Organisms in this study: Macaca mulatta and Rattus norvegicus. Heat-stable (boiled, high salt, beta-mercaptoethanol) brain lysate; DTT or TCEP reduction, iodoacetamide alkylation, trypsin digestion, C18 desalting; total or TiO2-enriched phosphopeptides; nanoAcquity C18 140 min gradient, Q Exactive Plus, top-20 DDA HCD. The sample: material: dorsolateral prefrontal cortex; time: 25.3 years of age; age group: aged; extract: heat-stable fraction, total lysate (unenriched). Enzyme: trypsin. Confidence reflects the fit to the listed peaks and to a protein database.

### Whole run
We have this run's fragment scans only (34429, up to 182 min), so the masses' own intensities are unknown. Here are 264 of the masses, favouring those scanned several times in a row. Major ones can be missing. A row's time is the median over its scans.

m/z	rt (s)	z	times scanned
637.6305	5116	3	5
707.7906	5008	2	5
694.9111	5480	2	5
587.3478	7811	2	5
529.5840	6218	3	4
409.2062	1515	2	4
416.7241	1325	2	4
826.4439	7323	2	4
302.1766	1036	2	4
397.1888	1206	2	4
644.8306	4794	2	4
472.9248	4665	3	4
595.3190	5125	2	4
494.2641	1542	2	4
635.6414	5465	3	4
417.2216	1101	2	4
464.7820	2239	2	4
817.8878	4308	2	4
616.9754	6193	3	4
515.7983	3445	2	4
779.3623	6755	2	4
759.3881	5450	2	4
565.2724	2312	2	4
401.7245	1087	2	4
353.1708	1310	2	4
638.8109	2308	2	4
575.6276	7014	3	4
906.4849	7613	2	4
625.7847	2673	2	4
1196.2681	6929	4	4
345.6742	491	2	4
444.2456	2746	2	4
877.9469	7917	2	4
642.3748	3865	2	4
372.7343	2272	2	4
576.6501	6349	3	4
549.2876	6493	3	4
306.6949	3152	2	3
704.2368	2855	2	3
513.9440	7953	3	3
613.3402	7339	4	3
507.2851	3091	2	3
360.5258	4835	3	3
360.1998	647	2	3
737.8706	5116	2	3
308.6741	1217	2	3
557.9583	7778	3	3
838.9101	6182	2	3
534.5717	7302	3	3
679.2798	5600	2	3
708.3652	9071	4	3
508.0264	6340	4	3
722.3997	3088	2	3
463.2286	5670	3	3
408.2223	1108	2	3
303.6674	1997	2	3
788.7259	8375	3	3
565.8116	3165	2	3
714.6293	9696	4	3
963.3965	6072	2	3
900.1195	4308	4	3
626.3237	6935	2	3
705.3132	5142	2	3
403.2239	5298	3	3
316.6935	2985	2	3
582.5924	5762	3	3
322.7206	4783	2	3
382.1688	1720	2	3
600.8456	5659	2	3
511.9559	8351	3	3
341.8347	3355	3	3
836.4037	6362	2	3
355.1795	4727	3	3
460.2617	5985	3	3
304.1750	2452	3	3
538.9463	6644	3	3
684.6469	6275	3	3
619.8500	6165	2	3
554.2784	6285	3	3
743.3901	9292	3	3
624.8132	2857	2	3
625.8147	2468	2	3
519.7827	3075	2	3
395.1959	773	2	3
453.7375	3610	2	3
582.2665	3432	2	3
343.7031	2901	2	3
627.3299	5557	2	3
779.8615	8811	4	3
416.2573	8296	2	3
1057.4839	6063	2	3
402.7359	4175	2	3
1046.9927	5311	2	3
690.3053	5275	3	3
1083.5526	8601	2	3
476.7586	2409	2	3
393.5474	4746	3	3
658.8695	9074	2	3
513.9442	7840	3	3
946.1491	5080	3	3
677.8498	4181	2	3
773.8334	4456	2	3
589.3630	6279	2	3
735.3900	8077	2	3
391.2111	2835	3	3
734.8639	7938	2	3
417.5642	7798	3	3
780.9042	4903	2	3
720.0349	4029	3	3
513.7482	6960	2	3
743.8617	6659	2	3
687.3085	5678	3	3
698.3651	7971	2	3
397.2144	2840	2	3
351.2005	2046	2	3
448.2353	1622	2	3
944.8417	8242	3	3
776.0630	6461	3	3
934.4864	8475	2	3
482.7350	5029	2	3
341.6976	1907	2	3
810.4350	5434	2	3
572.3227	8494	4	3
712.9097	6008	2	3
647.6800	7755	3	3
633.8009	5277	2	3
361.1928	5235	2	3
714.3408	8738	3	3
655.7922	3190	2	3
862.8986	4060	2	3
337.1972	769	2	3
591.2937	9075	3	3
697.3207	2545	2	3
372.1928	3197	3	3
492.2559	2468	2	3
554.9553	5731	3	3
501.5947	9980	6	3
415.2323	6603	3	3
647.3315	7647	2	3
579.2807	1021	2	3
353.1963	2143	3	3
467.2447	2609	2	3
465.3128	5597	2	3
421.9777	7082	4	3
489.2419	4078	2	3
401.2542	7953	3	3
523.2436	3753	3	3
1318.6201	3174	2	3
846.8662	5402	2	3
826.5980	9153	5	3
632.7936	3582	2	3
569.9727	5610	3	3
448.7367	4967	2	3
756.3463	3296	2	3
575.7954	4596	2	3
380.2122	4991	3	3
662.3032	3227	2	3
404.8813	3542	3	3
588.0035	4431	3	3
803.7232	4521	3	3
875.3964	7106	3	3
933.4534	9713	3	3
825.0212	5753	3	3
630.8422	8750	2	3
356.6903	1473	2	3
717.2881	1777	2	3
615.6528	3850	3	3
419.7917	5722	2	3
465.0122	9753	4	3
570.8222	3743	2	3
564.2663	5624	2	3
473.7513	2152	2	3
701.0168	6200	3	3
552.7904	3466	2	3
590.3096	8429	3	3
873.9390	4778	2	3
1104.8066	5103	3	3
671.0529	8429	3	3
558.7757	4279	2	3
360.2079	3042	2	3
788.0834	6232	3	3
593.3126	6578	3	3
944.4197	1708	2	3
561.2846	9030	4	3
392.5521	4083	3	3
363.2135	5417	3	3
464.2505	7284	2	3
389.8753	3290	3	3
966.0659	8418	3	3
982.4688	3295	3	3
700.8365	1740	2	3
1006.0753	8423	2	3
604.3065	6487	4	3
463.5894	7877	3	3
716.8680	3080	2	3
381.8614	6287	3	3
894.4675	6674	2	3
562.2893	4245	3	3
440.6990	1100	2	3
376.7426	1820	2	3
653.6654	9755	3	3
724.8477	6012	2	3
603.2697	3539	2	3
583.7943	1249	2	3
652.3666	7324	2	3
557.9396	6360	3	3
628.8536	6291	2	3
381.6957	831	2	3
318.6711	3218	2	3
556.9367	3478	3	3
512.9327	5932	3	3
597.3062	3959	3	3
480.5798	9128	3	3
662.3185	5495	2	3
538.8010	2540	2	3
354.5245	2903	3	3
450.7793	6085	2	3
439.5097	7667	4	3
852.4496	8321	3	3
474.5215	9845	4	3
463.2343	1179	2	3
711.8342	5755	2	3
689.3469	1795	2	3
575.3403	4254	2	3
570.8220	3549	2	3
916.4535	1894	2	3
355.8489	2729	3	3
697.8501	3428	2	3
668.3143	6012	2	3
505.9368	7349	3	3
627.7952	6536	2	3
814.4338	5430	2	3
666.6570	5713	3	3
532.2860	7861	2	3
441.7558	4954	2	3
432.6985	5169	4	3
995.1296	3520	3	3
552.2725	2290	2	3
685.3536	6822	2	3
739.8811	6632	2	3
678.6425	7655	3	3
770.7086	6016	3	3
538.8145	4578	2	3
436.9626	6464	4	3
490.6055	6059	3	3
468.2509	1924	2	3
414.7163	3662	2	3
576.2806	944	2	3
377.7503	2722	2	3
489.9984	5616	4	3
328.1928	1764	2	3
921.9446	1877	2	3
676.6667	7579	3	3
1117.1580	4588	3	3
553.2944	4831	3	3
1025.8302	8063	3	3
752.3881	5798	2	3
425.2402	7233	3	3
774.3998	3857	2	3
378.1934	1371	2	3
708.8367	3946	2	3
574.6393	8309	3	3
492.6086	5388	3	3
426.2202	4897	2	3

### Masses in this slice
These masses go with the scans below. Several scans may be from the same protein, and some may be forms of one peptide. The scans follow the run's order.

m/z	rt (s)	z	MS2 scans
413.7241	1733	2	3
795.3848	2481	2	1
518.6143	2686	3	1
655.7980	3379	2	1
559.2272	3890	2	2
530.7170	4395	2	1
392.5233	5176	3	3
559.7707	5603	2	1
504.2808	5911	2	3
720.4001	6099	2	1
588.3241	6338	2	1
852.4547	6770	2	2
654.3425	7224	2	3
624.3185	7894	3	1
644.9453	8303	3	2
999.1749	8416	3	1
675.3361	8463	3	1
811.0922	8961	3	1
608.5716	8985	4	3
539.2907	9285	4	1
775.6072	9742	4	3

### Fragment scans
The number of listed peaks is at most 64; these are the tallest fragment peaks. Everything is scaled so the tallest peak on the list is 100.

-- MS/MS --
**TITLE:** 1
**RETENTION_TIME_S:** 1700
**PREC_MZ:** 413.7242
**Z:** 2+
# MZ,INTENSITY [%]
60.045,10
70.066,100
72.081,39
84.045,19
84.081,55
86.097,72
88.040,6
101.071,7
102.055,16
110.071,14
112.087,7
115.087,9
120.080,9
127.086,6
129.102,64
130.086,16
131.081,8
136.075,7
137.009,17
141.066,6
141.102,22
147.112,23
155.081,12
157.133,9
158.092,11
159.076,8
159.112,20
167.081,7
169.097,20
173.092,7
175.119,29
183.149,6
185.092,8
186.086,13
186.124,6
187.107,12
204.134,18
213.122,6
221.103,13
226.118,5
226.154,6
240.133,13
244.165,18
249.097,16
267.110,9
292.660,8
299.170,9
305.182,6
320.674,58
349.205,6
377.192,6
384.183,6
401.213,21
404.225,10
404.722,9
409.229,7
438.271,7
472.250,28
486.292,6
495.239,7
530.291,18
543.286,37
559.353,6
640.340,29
Marked peaks:
175.119  y1
401.213  y3
472.250  y4
543.286  y5
640.340  y6
320.674  y6^2
187.107  b2
158.092  y1-NH3
384.183  y3-NH3
169.097  b2-H2O
159.112  a2
404.722  precursor-H2O^2
240.133  internal PAA
60.045  imm S
70.066  imm P
72.081  imm V
84.045  imm E-H2O
102.055  imm E
112.087  imm R-NH3
What it could be:
#1 VSPAAPER [85%]
#2 something else [15%]
From: Cell surface glycoprotein MUC18 (MCAM, A0A1D5Q716)

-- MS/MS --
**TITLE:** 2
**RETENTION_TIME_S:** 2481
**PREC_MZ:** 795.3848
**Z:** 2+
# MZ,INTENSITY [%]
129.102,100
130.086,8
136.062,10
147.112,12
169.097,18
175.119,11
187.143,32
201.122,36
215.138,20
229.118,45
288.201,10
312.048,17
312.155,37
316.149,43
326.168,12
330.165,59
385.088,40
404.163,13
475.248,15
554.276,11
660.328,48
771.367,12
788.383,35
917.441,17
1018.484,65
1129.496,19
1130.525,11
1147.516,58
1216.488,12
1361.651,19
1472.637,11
Marked peaks:
147.112  y1
475.248  y4
660.328  y6
788.383  y7
917.441  y8
1018.484  y9
1147.516  y10
1361.651  y12
229.118  b2
330.165  b3
129.102  y1-H2O
130.086  y1-NH3
771.367  y7-NH3
1129.496  y10-H2O
312.155  b3-H2O
554.276  b5-H2O
201.122  a2
187.143  internal TL-CO
215.138  internal TL
What it could be:
#1 VETLETEQGQQEAK [99%]
From: Nuclear mitotic apparatus protein 1 (NUMA1, A0A5F7ZZM6)

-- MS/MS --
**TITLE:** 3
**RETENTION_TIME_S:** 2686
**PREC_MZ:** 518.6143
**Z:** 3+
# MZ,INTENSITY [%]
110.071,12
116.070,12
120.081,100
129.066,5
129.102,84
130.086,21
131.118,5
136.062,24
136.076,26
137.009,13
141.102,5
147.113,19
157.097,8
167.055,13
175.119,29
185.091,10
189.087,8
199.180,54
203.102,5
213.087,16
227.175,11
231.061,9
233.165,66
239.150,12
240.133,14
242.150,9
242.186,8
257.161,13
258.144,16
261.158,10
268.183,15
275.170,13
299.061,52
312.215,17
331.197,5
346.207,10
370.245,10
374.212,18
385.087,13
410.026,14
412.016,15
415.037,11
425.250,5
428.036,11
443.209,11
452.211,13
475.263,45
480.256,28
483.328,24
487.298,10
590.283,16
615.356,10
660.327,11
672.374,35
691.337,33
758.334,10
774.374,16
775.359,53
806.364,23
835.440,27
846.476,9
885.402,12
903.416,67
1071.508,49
Marked peaks:
175.119  y1
374.212  y4
475.263  y5
590.283  y6
691.337  y7
806.364  y8
903.416  y9
452.211  y9^2
1071.508  y11
227.175  b2
483.328  b4
885.402  y9-H2O
443.209  y9-H2O^2
233.165  b4-H2O^2
846.476  b8-NH3
199.180  a2
370.245  internal IKQ
425.250  internal KQPA
What it could be:
#1 IIKQPAPDTDTGAAR [99%]
From: Zinc finger and SCAN domain containing 18 (ZSCAN18, F7B3F1)

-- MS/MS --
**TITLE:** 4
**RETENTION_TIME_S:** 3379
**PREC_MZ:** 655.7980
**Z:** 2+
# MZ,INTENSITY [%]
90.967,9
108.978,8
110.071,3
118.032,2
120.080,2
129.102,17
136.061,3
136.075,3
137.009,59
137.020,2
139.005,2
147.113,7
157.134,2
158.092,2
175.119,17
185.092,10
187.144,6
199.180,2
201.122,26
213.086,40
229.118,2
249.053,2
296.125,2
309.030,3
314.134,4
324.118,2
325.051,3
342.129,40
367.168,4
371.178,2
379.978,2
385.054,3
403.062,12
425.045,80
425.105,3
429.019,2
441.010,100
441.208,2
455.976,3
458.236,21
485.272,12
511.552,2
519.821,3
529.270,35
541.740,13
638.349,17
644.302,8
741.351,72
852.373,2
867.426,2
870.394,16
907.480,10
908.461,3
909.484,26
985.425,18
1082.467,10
Marked peaks:
175.119  y1
458.236  y4
529.270  y5
644.302  y6
741.351  y7
371.178  y7^2
870.394  y8
985.425  y9
1082.467  y10
541.740  y10^2
229.118  b2
158.092  y1-NH3
441.208  y4-NH3
201.122  a2
324.118  internal PDE-H2O
342.129  internal PDE
What it could be:
#1 DLPDEPDAPADR [99%]
From: Synaptosomal-associated protein 29 (EGK_02822, A0A8J8XR51)

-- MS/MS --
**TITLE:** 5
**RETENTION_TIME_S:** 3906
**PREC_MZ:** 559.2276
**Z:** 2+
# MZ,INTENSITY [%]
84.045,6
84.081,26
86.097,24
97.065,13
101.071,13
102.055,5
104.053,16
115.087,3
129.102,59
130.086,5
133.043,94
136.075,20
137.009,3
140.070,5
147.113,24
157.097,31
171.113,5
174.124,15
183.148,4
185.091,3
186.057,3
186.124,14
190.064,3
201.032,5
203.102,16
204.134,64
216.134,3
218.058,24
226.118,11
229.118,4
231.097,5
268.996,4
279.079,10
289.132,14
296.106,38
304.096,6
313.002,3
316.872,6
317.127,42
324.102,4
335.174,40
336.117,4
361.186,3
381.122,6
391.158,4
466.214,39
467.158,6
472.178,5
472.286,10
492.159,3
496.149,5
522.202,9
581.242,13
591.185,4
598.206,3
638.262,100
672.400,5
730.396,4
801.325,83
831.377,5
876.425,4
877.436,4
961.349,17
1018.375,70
Marked peaks:
147.113  y1
204.134  y2
335.174  y3
466.214  y4
581.242  y5
638.262  y6
801.325  y7
961.349  y8
1018.375  y9
157.097  b2
317.127  b3
130.086  y1-NH3
186.124  y2-H2O
472.178  y8-H2O^2
129.102  a2
289.132  a3
190.064  internal GC(+57.02)-CO
218.058  internal GC(+57.02)
296.106  internal C(+57.02)Y-CO
304.096  internal GDM
324.102  internal C(+57.02)Y
336.117  internal YGD
381.122  internal GC(+57.02)Y
467.158  internal YGDM
496.149  internal C(+57.02)YGD
84.081  imm K-NH3
104.053  imm M
133.043  imm C(cam)
136.075  imm Y
What it could be:
#1 VGC(+57.02)YGDMMGK [99%]
From: Versican core protein (VCAN, A0A5F7ZS71)

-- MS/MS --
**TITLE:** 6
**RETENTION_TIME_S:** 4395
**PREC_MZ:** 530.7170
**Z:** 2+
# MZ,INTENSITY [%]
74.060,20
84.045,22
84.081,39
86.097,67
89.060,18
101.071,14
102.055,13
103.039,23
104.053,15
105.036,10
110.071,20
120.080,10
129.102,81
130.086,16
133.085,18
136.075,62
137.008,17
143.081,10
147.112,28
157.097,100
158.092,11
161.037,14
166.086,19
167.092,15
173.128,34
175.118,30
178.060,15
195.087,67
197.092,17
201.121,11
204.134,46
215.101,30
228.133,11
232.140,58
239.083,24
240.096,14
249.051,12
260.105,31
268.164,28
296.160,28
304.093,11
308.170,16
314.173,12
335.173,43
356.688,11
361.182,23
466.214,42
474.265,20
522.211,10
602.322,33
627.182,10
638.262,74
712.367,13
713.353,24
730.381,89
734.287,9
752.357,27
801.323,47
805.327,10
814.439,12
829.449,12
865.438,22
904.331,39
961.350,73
Against scan 5, this peptide measures about 57.02 Da lighter. Recurring here: scan 5's b2, y1, y2, y3, y4, y6 and y7. Shifted by that mass: scan 5's b3 to 260.105, y8 to 904.331, y9 to 961.350.
Marked peaks:
147.112  y1
204.134  y2
335.173  y3
466.214  y4
638.262  y6
801.323  y7
904.331  y8
961.350  y9
157.097  b2
260.105  b3
130.086  y1-NH3
129.102  a2
304.093  internal GDM
84.081  imm K-NH3
104.053  imm M
136.075  imm Y
What it could be:
#1 VGCYGDMMGK [99%]
From: Versican core protein (VCAN, A0A5F7ZS71)

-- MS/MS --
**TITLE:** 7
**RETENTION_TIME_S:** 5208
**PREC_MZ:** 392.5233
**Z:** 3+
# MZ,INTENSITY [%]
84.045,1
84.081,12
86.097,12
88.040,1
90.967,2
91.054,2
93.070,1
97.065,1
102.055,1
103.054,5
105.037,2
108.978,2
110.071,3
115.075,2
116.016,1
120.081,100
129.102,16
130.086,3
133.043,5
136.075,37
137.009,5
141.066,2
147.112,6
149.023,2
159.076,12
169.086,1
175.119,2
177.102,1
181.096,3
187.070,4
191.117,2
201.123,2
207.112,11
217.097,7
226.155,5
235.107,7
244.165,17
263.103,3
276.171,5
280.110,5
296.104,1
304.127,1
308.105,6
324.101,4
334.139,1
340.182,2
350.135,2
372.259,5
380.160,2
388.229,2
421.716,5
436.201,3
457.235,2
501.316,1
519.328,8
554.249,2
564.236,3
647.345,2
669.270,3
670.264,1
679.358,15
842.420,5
Marked peaks:
147.112  y1
244.165  y2
372.259  y3
519.328  y4
679.358  y5
340.182  y5^2
842.420  y6
421.716  y6^2
457.235  y7^2
263.103  b2
334.139  b3
129.102  y1-H2O
130.086  y1-NH3
226.155  y2-H2O
501.316  y4-H2O
235.107  a2
159.076  internal DA-CO
187.070  internal DA
276.171  internal FK
280.110  internal C(+57.02)F-CO
296.104  internal YC(+57.02)-CO
308.105  internal C(+57.02)F
324.101  internal YC(+57.02)
350.135  internal DAY
436.201  internal C(+57.02)FK
84.081  imm K-NH3
88.040  imm D
120.081  imm F
133.043  imm C(cam)
136.075  imm Y
What it could be:
#1 FDAYC(+57.02)FKPK [99%]
From: Versican core protein (VCAN, A0A5F7ZS71)

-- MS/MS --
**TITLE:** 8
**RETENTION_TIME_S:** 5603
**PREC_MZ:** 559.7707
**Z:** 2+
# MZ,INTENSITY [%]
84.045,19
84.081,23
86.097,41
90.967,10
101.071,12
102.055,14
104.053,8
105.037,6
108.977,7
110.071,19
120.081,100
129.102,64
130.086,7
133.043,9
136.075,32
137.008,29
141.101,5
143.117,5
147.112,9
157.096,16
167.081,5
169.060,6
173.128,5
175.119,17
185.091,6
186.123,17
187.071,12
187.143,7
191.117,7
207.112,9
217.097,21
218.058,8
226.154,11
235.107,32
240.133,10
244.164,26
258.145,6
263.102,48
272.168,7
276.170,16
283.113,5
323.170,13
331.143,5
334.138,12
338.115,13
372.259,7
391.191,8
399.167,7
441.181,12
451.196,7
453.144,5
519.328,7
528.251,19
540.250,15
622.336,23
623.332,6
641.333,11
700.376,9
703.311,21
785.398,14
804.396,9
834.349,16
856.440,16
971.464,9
Compared with scan 7, the neutral mass is about 57.02 Da lighter. Recurring here: scan 7's b2, b3, y1, y2, y3 and y4. Shifted by that mass: scan 7's y5 to 622.336, y6 to 785.398.
Marked peaks:
147.112  y1
244.164  y2
372.259  y3
519.328  y4
622.336  y5
785.398  y6
856.440  y7
971.464  y8
263.102  b2
334.138  b3
129.102  y1-H2O
130.086  y1-NH3
226.154  y2-H2O
235.107  a2
338.115  internal AYC
453.144  internal DAYC
84.081  imm K-NH3
120.081  imm F
136.075  imm Y
What it could be:
#1 FDAYCFKPK [99%]
From: Versican core protein (VCAN, A0A5F7ZS71)

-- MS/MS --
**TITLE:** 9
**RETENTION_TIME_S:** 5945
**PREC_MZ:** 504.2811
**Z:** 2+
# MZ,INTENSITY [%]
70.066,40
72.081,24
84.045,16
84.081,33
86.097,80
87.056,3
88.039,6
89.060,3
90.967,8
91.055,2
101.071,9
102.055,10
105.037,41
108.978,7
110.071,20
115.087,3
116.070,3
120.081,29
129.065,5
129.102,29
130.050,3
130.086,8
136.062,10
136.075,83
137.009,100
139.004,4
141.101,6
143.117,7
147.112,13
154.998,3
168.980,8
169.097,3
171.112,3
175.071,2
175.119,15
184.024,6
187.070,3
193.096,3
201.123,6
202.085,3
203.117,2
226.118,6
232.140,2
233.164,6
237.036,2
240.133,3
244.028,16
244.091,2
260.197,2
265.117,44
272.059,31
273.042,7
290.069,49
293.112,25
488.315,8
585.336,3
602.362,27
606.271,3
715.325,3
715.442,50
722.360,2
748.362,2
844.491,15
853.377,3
Marked peaks:
175.119  y1
488.315  y4
602.362  y5
715.442  y6
844.491  y7
293.112  b2
585.336  y5-NH3
265.117  a2
84.045  imm E-H2O
86.097  imm L/I
87.056  imm N
102.055  imm E
136.075  imm Y
What it could be:
#1 YEINSLIR [99%]
From: Versican core protein (VCAN, A0A5F7ZS71)

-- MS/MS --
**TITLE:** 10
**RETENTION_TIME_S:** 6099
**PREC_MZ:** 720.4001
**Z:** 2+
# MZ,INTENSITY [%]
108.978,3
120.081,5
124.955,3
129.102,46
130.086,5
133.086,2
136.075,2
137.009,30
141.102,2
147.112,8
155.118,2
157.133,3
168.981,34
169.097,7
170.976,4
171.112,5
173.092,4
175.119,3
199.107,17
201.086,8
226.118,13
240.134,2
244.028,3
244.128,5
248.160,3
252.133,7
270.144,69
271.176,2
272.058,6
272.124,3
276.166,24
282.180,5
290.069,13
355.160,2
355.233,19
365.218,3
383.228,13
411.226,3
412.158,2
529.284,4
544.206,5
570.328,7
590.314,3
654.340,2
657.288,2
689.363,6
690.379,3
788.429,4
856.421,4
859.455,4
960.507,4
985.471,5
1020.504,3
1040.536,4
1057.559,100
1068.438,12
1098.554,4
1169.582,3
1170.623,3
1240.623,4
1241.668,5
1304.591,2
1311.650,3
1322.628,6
Marked peaks:
175.119  y1
276.166  y2
788.429  y7
859.455  y8
960.507  y9
1057.559  y10
529.284  y10^2
199.107  b2
270.144  b3
383.228  b4
1040.536  y10-NH3
252.133  b3-H2O
365.218  b4-H2O
171.112  a2
355.233  a4
141.102  internal PA-CO
169.097  internal PA
173.092  internal TA
282.180  internal PAI
What it could be:
#1 TPAIPTAVNLADTR [90%]
From: Serine/arginine repetitive matrix 2 (SRRM2, A0A1D5RIX1)

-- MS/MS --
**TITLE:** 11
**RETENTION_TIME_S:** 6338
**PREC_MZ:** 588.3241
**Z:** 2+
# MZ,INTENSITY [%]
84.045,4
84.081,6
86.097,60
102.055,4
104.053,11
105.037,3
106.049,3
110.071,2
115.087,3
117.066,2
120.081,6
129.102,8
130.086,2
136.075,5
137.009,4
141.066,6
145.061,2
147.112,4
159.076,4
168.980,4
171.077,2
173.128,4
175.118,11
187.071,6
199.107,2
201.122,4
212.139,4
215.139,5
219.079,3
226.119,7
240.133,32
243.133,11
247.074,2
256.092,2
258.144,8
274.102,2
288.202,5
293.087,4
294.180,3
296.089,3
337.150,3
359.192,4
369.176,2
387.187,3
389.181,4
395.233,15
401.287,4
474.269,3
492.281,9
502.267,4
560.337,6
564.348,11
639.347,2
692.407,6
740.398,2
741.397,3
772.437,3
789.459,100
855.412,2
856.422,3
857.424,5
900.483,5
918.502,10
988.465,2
Marked peaks:
175.118  y1
288.202  y2
401.287  y3
564.348  y4
692.407  y5
789.459  y6
395.233  y6^2
918.502  y7
145.061  b2
258.144  b3
387.187  b4
772.437  y6-NH3
900.483  y7-H2O
240.133  b3-H2O
369.176  b4-H2O
117.066  a2
359.192  a4
173.128  internal SL-CO
201.122  internal SL
215.139  internal LE-CO
226.119  internal PQ
243.133  internal LE
389.181  internal PQY
502.267  internal PQYL
84.045  imm E-H2O
86.097  imm L/I
102.055  imm E
136.075  imm Y
What it could be:
#1 GSLEPQYLLR [99%]
From: Protein tyrosine phosphatase receptor type N2 (PTPRN2, F6UWH5)

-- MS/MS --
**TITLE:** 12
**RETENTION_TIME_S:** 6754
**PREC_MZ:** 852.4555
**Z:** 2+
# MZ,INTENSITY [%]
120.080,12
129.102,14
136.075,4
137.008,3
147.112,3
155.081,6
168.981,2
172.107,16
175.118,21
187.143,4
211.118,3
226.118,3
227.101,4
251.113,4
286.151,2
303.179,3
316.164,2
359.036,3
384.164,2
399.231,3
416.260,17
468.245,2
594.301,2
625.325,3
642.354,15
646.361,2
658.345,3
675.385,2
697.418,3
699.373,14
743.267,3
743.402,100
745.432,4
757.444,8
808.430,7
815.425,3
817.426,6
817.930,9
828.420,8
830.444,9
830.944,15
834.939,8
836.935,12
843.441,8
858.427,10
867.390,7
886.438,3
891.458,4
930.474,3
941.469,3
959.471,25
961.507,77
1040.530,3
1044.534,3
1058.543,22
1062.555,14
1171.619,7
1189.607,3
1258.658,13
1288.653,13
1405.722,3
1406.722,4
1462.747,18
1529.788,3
Marked peaks: no ion series assigned
What it could be: not identified

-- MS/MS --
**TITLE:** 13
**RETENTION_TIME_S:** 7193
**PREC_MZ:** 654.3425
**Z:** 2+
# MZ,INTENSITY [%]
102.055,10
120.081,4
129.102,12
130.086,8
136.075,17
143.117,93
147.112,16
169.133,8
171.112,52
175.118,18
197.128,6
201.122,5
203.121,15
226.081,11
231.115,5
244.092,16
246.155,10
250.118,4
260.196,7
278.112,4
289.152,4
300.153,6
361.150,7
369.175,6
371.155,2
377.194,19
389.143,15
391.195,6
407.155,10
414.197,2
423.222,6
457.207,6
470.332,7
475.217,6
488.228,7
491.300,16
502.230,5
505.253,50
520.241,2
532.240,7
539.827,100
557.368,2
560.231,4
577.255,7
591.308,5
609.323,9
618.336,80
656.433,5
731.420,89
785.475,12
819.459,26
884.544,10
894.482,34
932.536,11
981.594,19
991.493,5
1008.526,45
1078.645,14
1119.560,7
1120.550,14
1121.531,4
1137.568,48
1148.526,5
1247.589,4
Marked peaks:
175.118  y1
246.155  y2
377.194  y3
505.253  y4
618.336  y5
731.420  y6
894.482  y7
1008.526  y8
1137.568  y9
171.112  b2
300.153  b3
414.197  b4
577.255  b5
488.228  y4-NH3
991.493  y8-NH3
1119.560  y9-H2O
1120.550  y9-NH3
560.231  b5-NH3
143.117  a2
226.081  internal EN-H2O
244.092  internal EN
250.118  internal NY-CO
278.112  internal NY
389.143  internal ENY-H2O
391.195  internal NYL
407.155  internal ENY
520.241  internal ENYL
102.055  imm E
136.075  imm Y
What it could be:
#1 AVENYLIQMAR [99%]
From: Programmed cell death protein 5 (PDCD5, F6S8R2)
Probable second peptide in the scan: MVPPVEVSPLIK, charge 2, m/z 654.88; its peaks: y1 147.112, b2 231.115, y2 260.196, y4 470.332, y5 557.368, y6 656.433, y7 785.475, y8 884.544, y9 981.594, y10 1078.645

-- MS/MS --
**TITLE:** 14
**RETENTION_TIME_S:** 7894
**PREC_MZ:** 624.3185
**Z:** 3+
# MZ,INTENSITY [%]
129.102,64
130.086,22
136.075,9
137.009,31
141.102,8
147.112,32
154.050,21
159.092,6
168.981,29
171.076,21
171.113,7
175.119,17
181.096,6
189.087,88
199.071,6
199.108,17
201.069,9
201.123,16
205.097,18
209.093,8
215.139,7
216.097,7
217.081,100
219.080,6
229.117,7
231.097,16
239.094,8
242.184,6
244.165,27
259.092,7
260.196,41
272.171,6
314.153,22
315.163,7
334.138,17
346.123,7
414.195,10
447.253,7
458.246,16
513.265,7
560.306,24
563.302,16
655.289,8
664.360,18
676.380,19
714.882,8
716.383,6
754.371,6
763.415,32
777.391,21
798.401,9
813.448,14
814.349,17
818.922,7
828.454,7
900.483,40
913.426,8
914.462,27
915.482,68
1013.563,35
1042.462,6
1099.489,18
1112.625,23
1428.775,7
Marked peaks:
147.112  y1
260.196  y2
563.302  y5
676.380  y6
813.448  y7
900.483  y8
1013.563  y9
1112.625  y10
664.360  y12^2
1428.775  y13
714.882  y13^2
763.415  y14^2
217.081  b2
346.123  b3
129.102  y1-H2O
130.086  y1-NH3
242.184  y2-H2O
818.922  y15-H2O^2
199.071  b2-H2O
189.087  a2
171.113  internal PT-CO
181.096  internal PT-H2O
199.108  internal PT
201.123  internal LS
216.097  internal SQ
231.097  internal EE-CO
259.092  internal EE
315.163  internal SQV
414.195  internal PTSQ
513.265  internal PTSQV
What it could be:
#1 SEEPTSQVLSHLSSELK [99%]
From: Serine/arginine repetitive matrix 2 (SRRM2, A0A1D5RIX1)

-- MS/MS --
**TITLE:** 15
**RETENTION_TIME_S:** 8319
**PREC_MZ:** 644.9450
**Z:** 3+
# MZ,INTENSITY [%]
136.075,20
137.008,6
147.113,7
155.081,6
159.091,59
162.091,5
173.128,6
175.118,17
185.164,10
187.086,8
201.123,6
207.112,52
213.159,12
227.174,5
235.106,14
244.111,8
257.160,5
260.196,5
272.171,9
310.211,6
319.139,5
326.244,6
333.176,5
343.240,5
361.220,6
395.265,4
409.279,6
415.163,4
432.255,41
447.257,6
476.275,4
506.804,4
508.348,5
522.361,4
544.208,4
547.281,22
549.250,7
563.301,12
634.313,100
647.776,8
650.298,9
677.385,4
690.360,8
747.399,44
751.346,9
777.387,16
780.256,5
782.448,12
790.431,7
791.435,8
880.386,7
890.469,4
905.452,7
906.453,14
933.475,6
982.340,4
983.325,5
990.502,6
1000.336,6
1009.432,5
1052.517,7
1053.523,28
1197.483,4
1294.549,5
Marked peaks:
175.118  y1
361.220  y3
432.255  y4
547.281  y5
634.313  y6
747.399  y7
933.475  y8
990.502  y9
319.139  b3
780.256  b7
1000.336  b9
257.160  y2-NH3
544.208  b5-H2O
982.340  b9-H2O
983.325  b9-NH3
173.128  internal LS-CO
201.123  internal LS
136.075  imm Y
159.091  imm W
What it could be:
#1 NGFDQCDYGWLSDASVR [99%]
From: Versican core protein (VCAN, A0A5F7ZS71)

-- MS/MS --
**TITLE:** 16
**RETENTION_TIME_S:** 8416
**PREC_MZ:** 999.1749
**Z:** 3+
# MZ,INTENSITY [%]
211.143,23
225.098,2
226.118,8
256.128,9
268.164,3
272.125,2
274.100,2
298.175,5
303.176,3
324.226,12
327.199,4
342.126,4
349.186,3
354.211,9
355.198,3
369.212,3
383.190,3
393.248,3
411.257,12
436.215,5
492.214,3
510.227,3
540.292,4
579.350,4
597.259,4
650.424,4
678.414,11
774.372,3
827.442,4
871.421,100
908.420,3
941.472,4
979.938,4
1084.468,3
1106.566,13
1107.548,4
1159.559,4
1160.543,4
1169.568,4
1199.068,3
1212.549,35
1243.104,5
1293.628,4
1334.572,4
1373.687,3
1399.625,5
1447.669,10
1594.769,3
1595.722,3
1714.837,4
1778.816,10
Marked peaks:
303.176  y3
774.372  y8
871.421  y9
436.215  y9^2
1212.549  y12
1778.816  y18
1159.559  y22^2
211.143  b2
324.226  b3
411.257  b4
579.350  b6
678.414  b7
393.248  b4-H2O
650.424  a7
226.118  internal PQ
256.128  internal SPA
268.164  internal PAV
298.175  internal LSP
342.126  internal DPE
354.211  internal PQK
355.198  internal SPAV
369.212  internal LSPA
383.190  internal PLGD
540.292  internal PQKW
What it could be:
#1 PLLSPAVPQKWPSPLGDPEDPPSTGEGAR [90%]
From: Protein tyrosine phosphatase receptor type N2 (PTPRN2, F6UWH5)

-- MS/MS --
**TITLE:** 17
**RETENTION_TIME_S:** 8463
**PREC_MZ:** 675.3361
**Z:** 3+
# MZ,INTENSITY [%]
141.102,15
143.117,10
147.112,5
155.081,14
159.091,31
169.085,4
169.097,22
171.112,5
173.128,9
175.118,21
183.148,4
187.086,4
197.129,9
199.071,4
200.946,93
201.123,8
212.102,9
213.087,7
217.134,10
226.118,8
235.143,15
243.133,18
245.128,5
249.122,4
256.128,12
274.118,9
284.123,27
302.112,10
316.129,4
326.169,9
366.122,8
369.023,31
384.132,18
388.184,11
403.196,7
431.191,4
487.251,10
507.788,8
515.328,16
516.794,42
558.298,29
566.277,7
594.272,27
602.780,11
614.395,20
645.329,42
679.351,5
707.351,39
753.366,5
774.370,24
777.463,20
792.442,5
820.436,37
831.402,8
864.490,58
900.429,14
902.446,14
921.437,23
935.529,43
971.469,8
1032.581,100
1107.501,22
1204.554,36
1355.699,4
Marked peaks:
175.118  y1
558.298  y5
645.329  y6
774.370  y7
921.437  y8
1107.501  y10
1204.554  y11
602.780  y11^2
384.132  b3
594.272  b5
707.351  b6
820.436  b7
366.122  b3-H2O
566.277  a5
792.442  a7
284.123  internal PGE
326.169  internal DPL
431.191  internal PGEF
What it could be:
#1 HMDPLLLPGEFESPSQAR [99%]
From: Zinc finger and SCAN domain containing 18 (ZSCAN18, F7B3F1)
Probable second peptide in the scan: GLFPASYVQVIR, charge 2, m/z 675.38; its peaks: b2 171.112, y4 515.328, y5 614.395, y6 777.463, y7 864.490, y8 935.529, y9 1032.581

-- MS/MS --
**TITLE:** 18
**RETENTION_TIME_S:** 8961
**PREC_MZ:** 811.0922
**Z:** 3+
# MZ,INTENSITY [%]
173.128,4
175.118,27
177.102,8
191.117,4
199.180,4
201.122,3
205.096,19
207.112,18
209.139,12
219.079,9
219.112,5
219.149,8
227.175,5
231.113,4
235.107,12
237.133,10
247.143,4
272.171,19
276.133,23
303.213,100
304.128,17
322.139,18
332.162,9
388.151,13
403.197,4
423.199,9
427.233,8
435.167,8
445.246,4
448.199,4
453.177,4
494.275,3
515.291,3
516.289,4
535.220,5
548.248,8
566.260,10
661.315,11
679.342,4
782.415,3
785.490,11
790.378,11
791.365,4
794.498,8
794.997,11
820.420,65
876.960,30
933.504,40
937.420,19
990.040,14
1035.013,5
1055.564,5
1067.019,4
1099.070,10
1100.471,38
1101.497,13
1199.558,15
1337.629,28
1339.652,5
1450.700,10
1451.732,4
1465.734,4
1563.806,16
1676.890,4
Marked peaks:
175.118  y1
303.213  y2
515.291  y4
820.420  y15^2
876.960  y16^2
933.504  y17^2
990.040  y18^2
1055.564  y19^2
1099.070  y20^2
235.107  b2
322.139  b3
453.177  b4
566.260  b5
679.342  b6
782.415  y7-NH3
304.128  b3-H2O
435.167  b4-H2O
548.248  b5-H2O
207.112  a2
199.180  internal IL-CO
219.079  internal SM
227.175  internal IL
332.162  internal SMI
445.246  internal SMIL
What it could be:
#1 AYSMILLPAEEEATLGARPDKR [90%]
From: Capping protein, Arp2/3 and myosin-I linker protein 2 (CARMIL2, A0A1D5QSG7)

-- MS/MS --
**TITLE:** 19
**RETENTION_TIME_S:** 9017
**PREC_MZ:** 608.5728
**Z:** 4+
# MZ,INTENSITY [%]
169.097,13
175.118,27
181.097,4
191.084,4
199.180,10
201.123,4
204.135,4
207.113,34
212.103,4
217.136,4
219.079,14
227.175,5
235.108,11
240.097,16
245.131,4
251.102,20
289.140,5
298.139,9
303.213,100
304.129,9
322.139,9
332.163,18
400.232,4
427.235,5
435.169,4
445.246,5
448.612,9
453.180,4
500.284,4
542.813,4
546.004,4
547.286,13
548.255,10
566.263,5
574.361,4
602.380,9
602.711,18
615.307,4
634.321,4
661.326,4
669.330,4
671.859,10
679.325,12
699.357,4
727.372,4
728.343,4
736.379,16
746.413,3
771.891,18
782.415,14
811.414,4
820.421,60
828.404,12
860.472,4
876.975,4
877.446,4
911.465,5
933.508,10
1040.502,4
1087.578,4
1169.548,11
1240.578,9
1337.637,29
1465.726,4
The same neutral mass as scan 18, in a different charge state. Shared peaks include scan 18's b3, b4, b5, y1, y2, y15^2, y16^2 and y17^2.
Marked peaks:
175.118  y1
303.213  y2
400.232  y7^2
542.813  y10^2
671.859  y12^2
736.379  y13^2
771.891  y14^2
820.421  y15^2
547.286  y15^3
876.975  y16^2
933.508  y17^2
235.108  b2
322.139  b3
453.180  b4
566.263  b5
782.415  y7-NH3
727.372  y13-H2O^2
811.414  y15-H2O^2
304.129  b3-H2O
435.169  b4-H2O
548.255  b5-H2O
661.326  b6-H2O
207.113  a2
169.097  internal PA
191.084  internal SM-CO
199.180  internal IL-CO
217.136  internal MI-CO
219.079  internal SM
227.175  internal IL
245.131  internal MI
251.102  internal YS
298.139  internal PAE
332.163  internal SMI
445.246  internal SMIL
What it could be:
#1 AYSMILLPAEEEATLGARPDKR [99%]
From: Capping protein, Arp2/3 and myosin-I linker protein 2 (CARMIL2, A0A1D5QSG7)

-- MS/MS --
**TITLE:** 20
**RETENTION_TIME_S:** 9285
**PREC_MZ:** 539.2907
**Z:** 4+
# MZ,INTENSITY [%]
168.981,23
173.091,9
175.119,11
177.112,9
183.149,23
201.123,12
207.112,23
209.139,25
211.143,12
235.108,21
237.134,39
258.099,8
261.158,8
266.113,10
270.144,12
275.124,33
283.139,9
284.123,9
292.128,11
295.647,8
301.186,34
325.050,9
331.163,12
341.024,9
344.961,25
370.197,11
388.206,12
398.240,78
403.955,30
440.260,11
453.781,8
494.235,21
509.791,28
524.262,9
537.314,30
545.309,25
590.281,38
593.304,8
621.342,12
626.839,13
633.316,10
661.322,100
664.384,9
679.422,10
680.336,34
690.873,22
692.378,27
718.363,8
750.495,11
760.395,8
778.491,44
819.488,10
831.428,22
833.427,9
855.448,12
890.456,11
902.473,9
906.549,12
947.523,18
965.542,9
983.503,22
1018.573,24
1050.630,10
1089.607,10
Marked peaks:
301.186  y3
398.240  y4
819.488  y8
947.523  y9
1018.573  y10
509.791  y10^2
1089.607  y11
545.309  y11^2
626.839  y12^2
690.873  y14^2
275.124  b2
388.206  b3
590.281  b5
295.647  b5^2
661.322  b6
331.163  b6^2
831.428  b8
902.473  b9
370.197  b3-H2O
524.262  b10-H2O^2
207.112  internal AY-CO
235.108  internal AY
292.128  internal GAY
What it could be:
#1 HHLMAALGAYAAQRPPAPPGK [99%]
From: Protein tyrosine phosphatase receptor type N2 (PTPRN2, F6UWH5)

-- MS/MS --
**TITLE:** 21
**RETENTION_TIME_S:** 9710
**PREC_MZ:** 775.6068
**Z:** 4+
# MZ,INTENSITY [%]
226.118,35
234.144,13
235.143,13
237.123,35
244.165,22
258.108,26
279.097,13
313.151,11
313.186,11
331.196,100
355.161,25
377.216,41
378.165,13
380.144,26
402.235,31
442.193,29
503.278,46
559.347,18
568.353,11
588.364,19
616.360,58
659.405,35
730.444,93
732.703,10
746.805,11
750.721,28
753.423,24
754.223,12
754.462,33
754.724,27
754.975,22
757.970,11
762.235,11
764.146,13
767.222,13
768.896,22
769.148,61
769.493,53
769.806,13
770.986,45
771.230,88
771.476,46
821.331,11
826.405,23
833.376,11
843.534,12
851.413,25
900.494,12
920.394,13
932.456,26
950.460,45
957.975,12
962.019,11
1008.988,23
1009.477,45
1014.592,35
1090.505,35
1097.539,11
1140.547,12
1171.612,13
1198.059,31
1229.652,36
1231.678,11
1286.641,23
Marked peaks:
234.144  y2
331.196  y3
402.235  y4
503.278  y5
616.360  y6
753.423  y7
377.216  y7^2
900.494  y8
1171.612  y11
1286.641  y12
768.896  y14^2
826.405  y15^2
1008.988  y18^2
1090.505  y19^2
313.151  b3
442.193  b4
821.331  b7
920.394  b8
313.186  y3-H2O
355.161  internal PQE
378.165  internal YDV
380.144  internal TYD
What it could be:
#1 SPQETYDVYCYVDHLDGDVFHLTAPSK [70%]
#2 SPQETYDVYCYVDHLDGDVFHITAPSK [30%]
The I/L forms fit the peaks equally well.
From: Versican core protein (VCAN, A0A5F7ZS71)

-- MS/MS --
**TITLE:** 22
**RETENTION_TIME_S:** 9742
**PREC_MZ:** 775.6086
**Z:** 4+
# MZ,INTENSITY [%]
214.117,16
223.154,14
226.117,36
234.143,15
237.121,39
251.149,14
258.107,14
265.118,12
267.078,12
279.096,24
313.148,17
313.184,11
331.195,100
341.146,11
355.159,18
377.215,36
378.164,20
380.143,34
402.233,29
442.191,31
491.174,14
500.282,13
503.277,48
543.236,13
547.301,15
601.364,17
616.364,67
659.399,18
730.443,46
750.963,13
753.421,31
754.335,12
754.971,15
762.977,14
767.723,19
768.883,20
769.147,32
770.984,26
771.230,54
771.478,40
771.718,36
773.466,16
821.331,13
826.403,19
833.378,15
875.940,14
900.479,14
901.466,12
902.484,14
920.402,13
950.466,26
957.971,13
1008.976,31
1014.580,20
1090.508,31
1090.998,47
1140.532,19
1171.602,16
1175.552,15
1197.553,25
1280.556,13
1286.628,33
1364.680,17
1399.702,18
Marked peaks:
234.143  y2
331.195  y3
402.233  y4
503.277  y5
616.364  y6
753.421  y7
377.215  y7^2
900.479  y8
500.282  y9^2
1171.602  y11
1286.628  y12
1399.702  y13
768.883  y14^2
826.403  y15^2
875.940  y16^2
1008.976  y18^2
1090.508  y19^2
1197.553  y21^2
313.148  b3
442.191  b4
543.236  b5
821.331  b7
920.402  b8
313.184  y3-H2O
223.154  internal HL-CO
226.117  internal PQ
237.121  internal TY-CO
251.149  internal HL
258.107  internal QE
265.118  internal TY
267.078  internal YC
279.096  internal YD
355.159  internal PQE
378.164  internal YDV
380.143  internal TYD
What it could be:
#1 SPQETYDVYCYVDHLDGDVFHLTAPSK [70%]
#2 SPQETYDVYCYVDHLDGDVFHITAPSK [30%]
The I/L forms fit the peaks equally well.
From: Versican core protein (VCAN, A0A5F7ZS71)

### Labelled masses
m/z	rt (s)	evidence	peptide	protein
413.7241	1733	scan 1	VSPAAPER	MCAM
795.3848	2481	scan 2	VETLETEQGQQEAK	NUMA1
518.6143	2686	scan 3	IIKQPAPDTDTGAAR	ZSCAN18
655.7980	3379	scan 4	DLPDEPDAPADR	Synaptosomal-associated protein 29 (A0A8J8XR51)
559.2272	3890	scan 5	VGC(+57.02)YGDMMGK	VCAN
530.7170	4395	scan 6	VGCYGDMMGK	VCAN
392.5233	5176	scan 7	FDAYC(+57.02)FKPK	VCAN
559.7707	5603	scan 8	FDAYCFKPK	VCAN
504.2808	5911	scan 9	YEINSLIR	VCAN
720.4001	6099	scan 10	TPAIPTAVNLADTR	SRRM2
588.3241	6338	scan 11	GSLEPQYLLR	PTPRN2
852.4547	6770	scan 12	unlabelled	-
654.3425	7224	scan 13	AVENYLIQMAR	PDCD5
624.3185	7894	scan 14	SEEPTSQVLSHLSSELK	SRRM2
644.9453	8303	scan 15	NGFDQCDYGWLSDASVR	VCAN
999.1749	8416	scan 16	PLLSPAVPQKWPSPLGDPEDPPSTGEGAR	PTPRN2
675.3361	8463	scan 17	HMDPLLLPGEFESPSQAR	ZSCAN18
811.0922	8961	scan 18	AYSMILLPAEEEATLGARPDKR	CARMIL2
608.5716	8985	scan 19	AYSMILLPAEEEATLGARPDKR	CARMIL2
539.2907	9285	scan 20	HHLMAALGAYAAQRPPAPPGK	PTPRN2
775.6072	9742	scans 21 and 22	SPQETYDVYCYVDHLDGDVFHLTAPSK (I or L uncertain)	VCAN

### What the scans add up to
- Scans 3 and 17: 2 peptides of Zinc finger and SCAN domain containing 18 (ZSCAN18, F7B3F1). These scans cover residues 156-173 and 366-380 of its 604 residues.
- Scans 5, 6, 7, 8, 9, 15, 21 and 22: 5 peptides of Versican core protein (VCAN, A0A5F7ZS71). These scans cover residues 215-224, 234-260, 289-305, 341-349 and 3316-3323 of its 3397 residues.
- Scans 10 and 14: 2 peptides of Serine/arginine repetitive matrix 2 (SRRM2, A0A1D5RIX1). These scans cover residues 1245-1261 and 2247-2260 of its 2752 residues.
- Scans 11, 16 and 20: 3 peptides of Protein tyrosine phosphatase receptor type N2 (PTPRN2, F6UWH5). These scans cover residues 240-270 and 278-306 of its 1015 residues.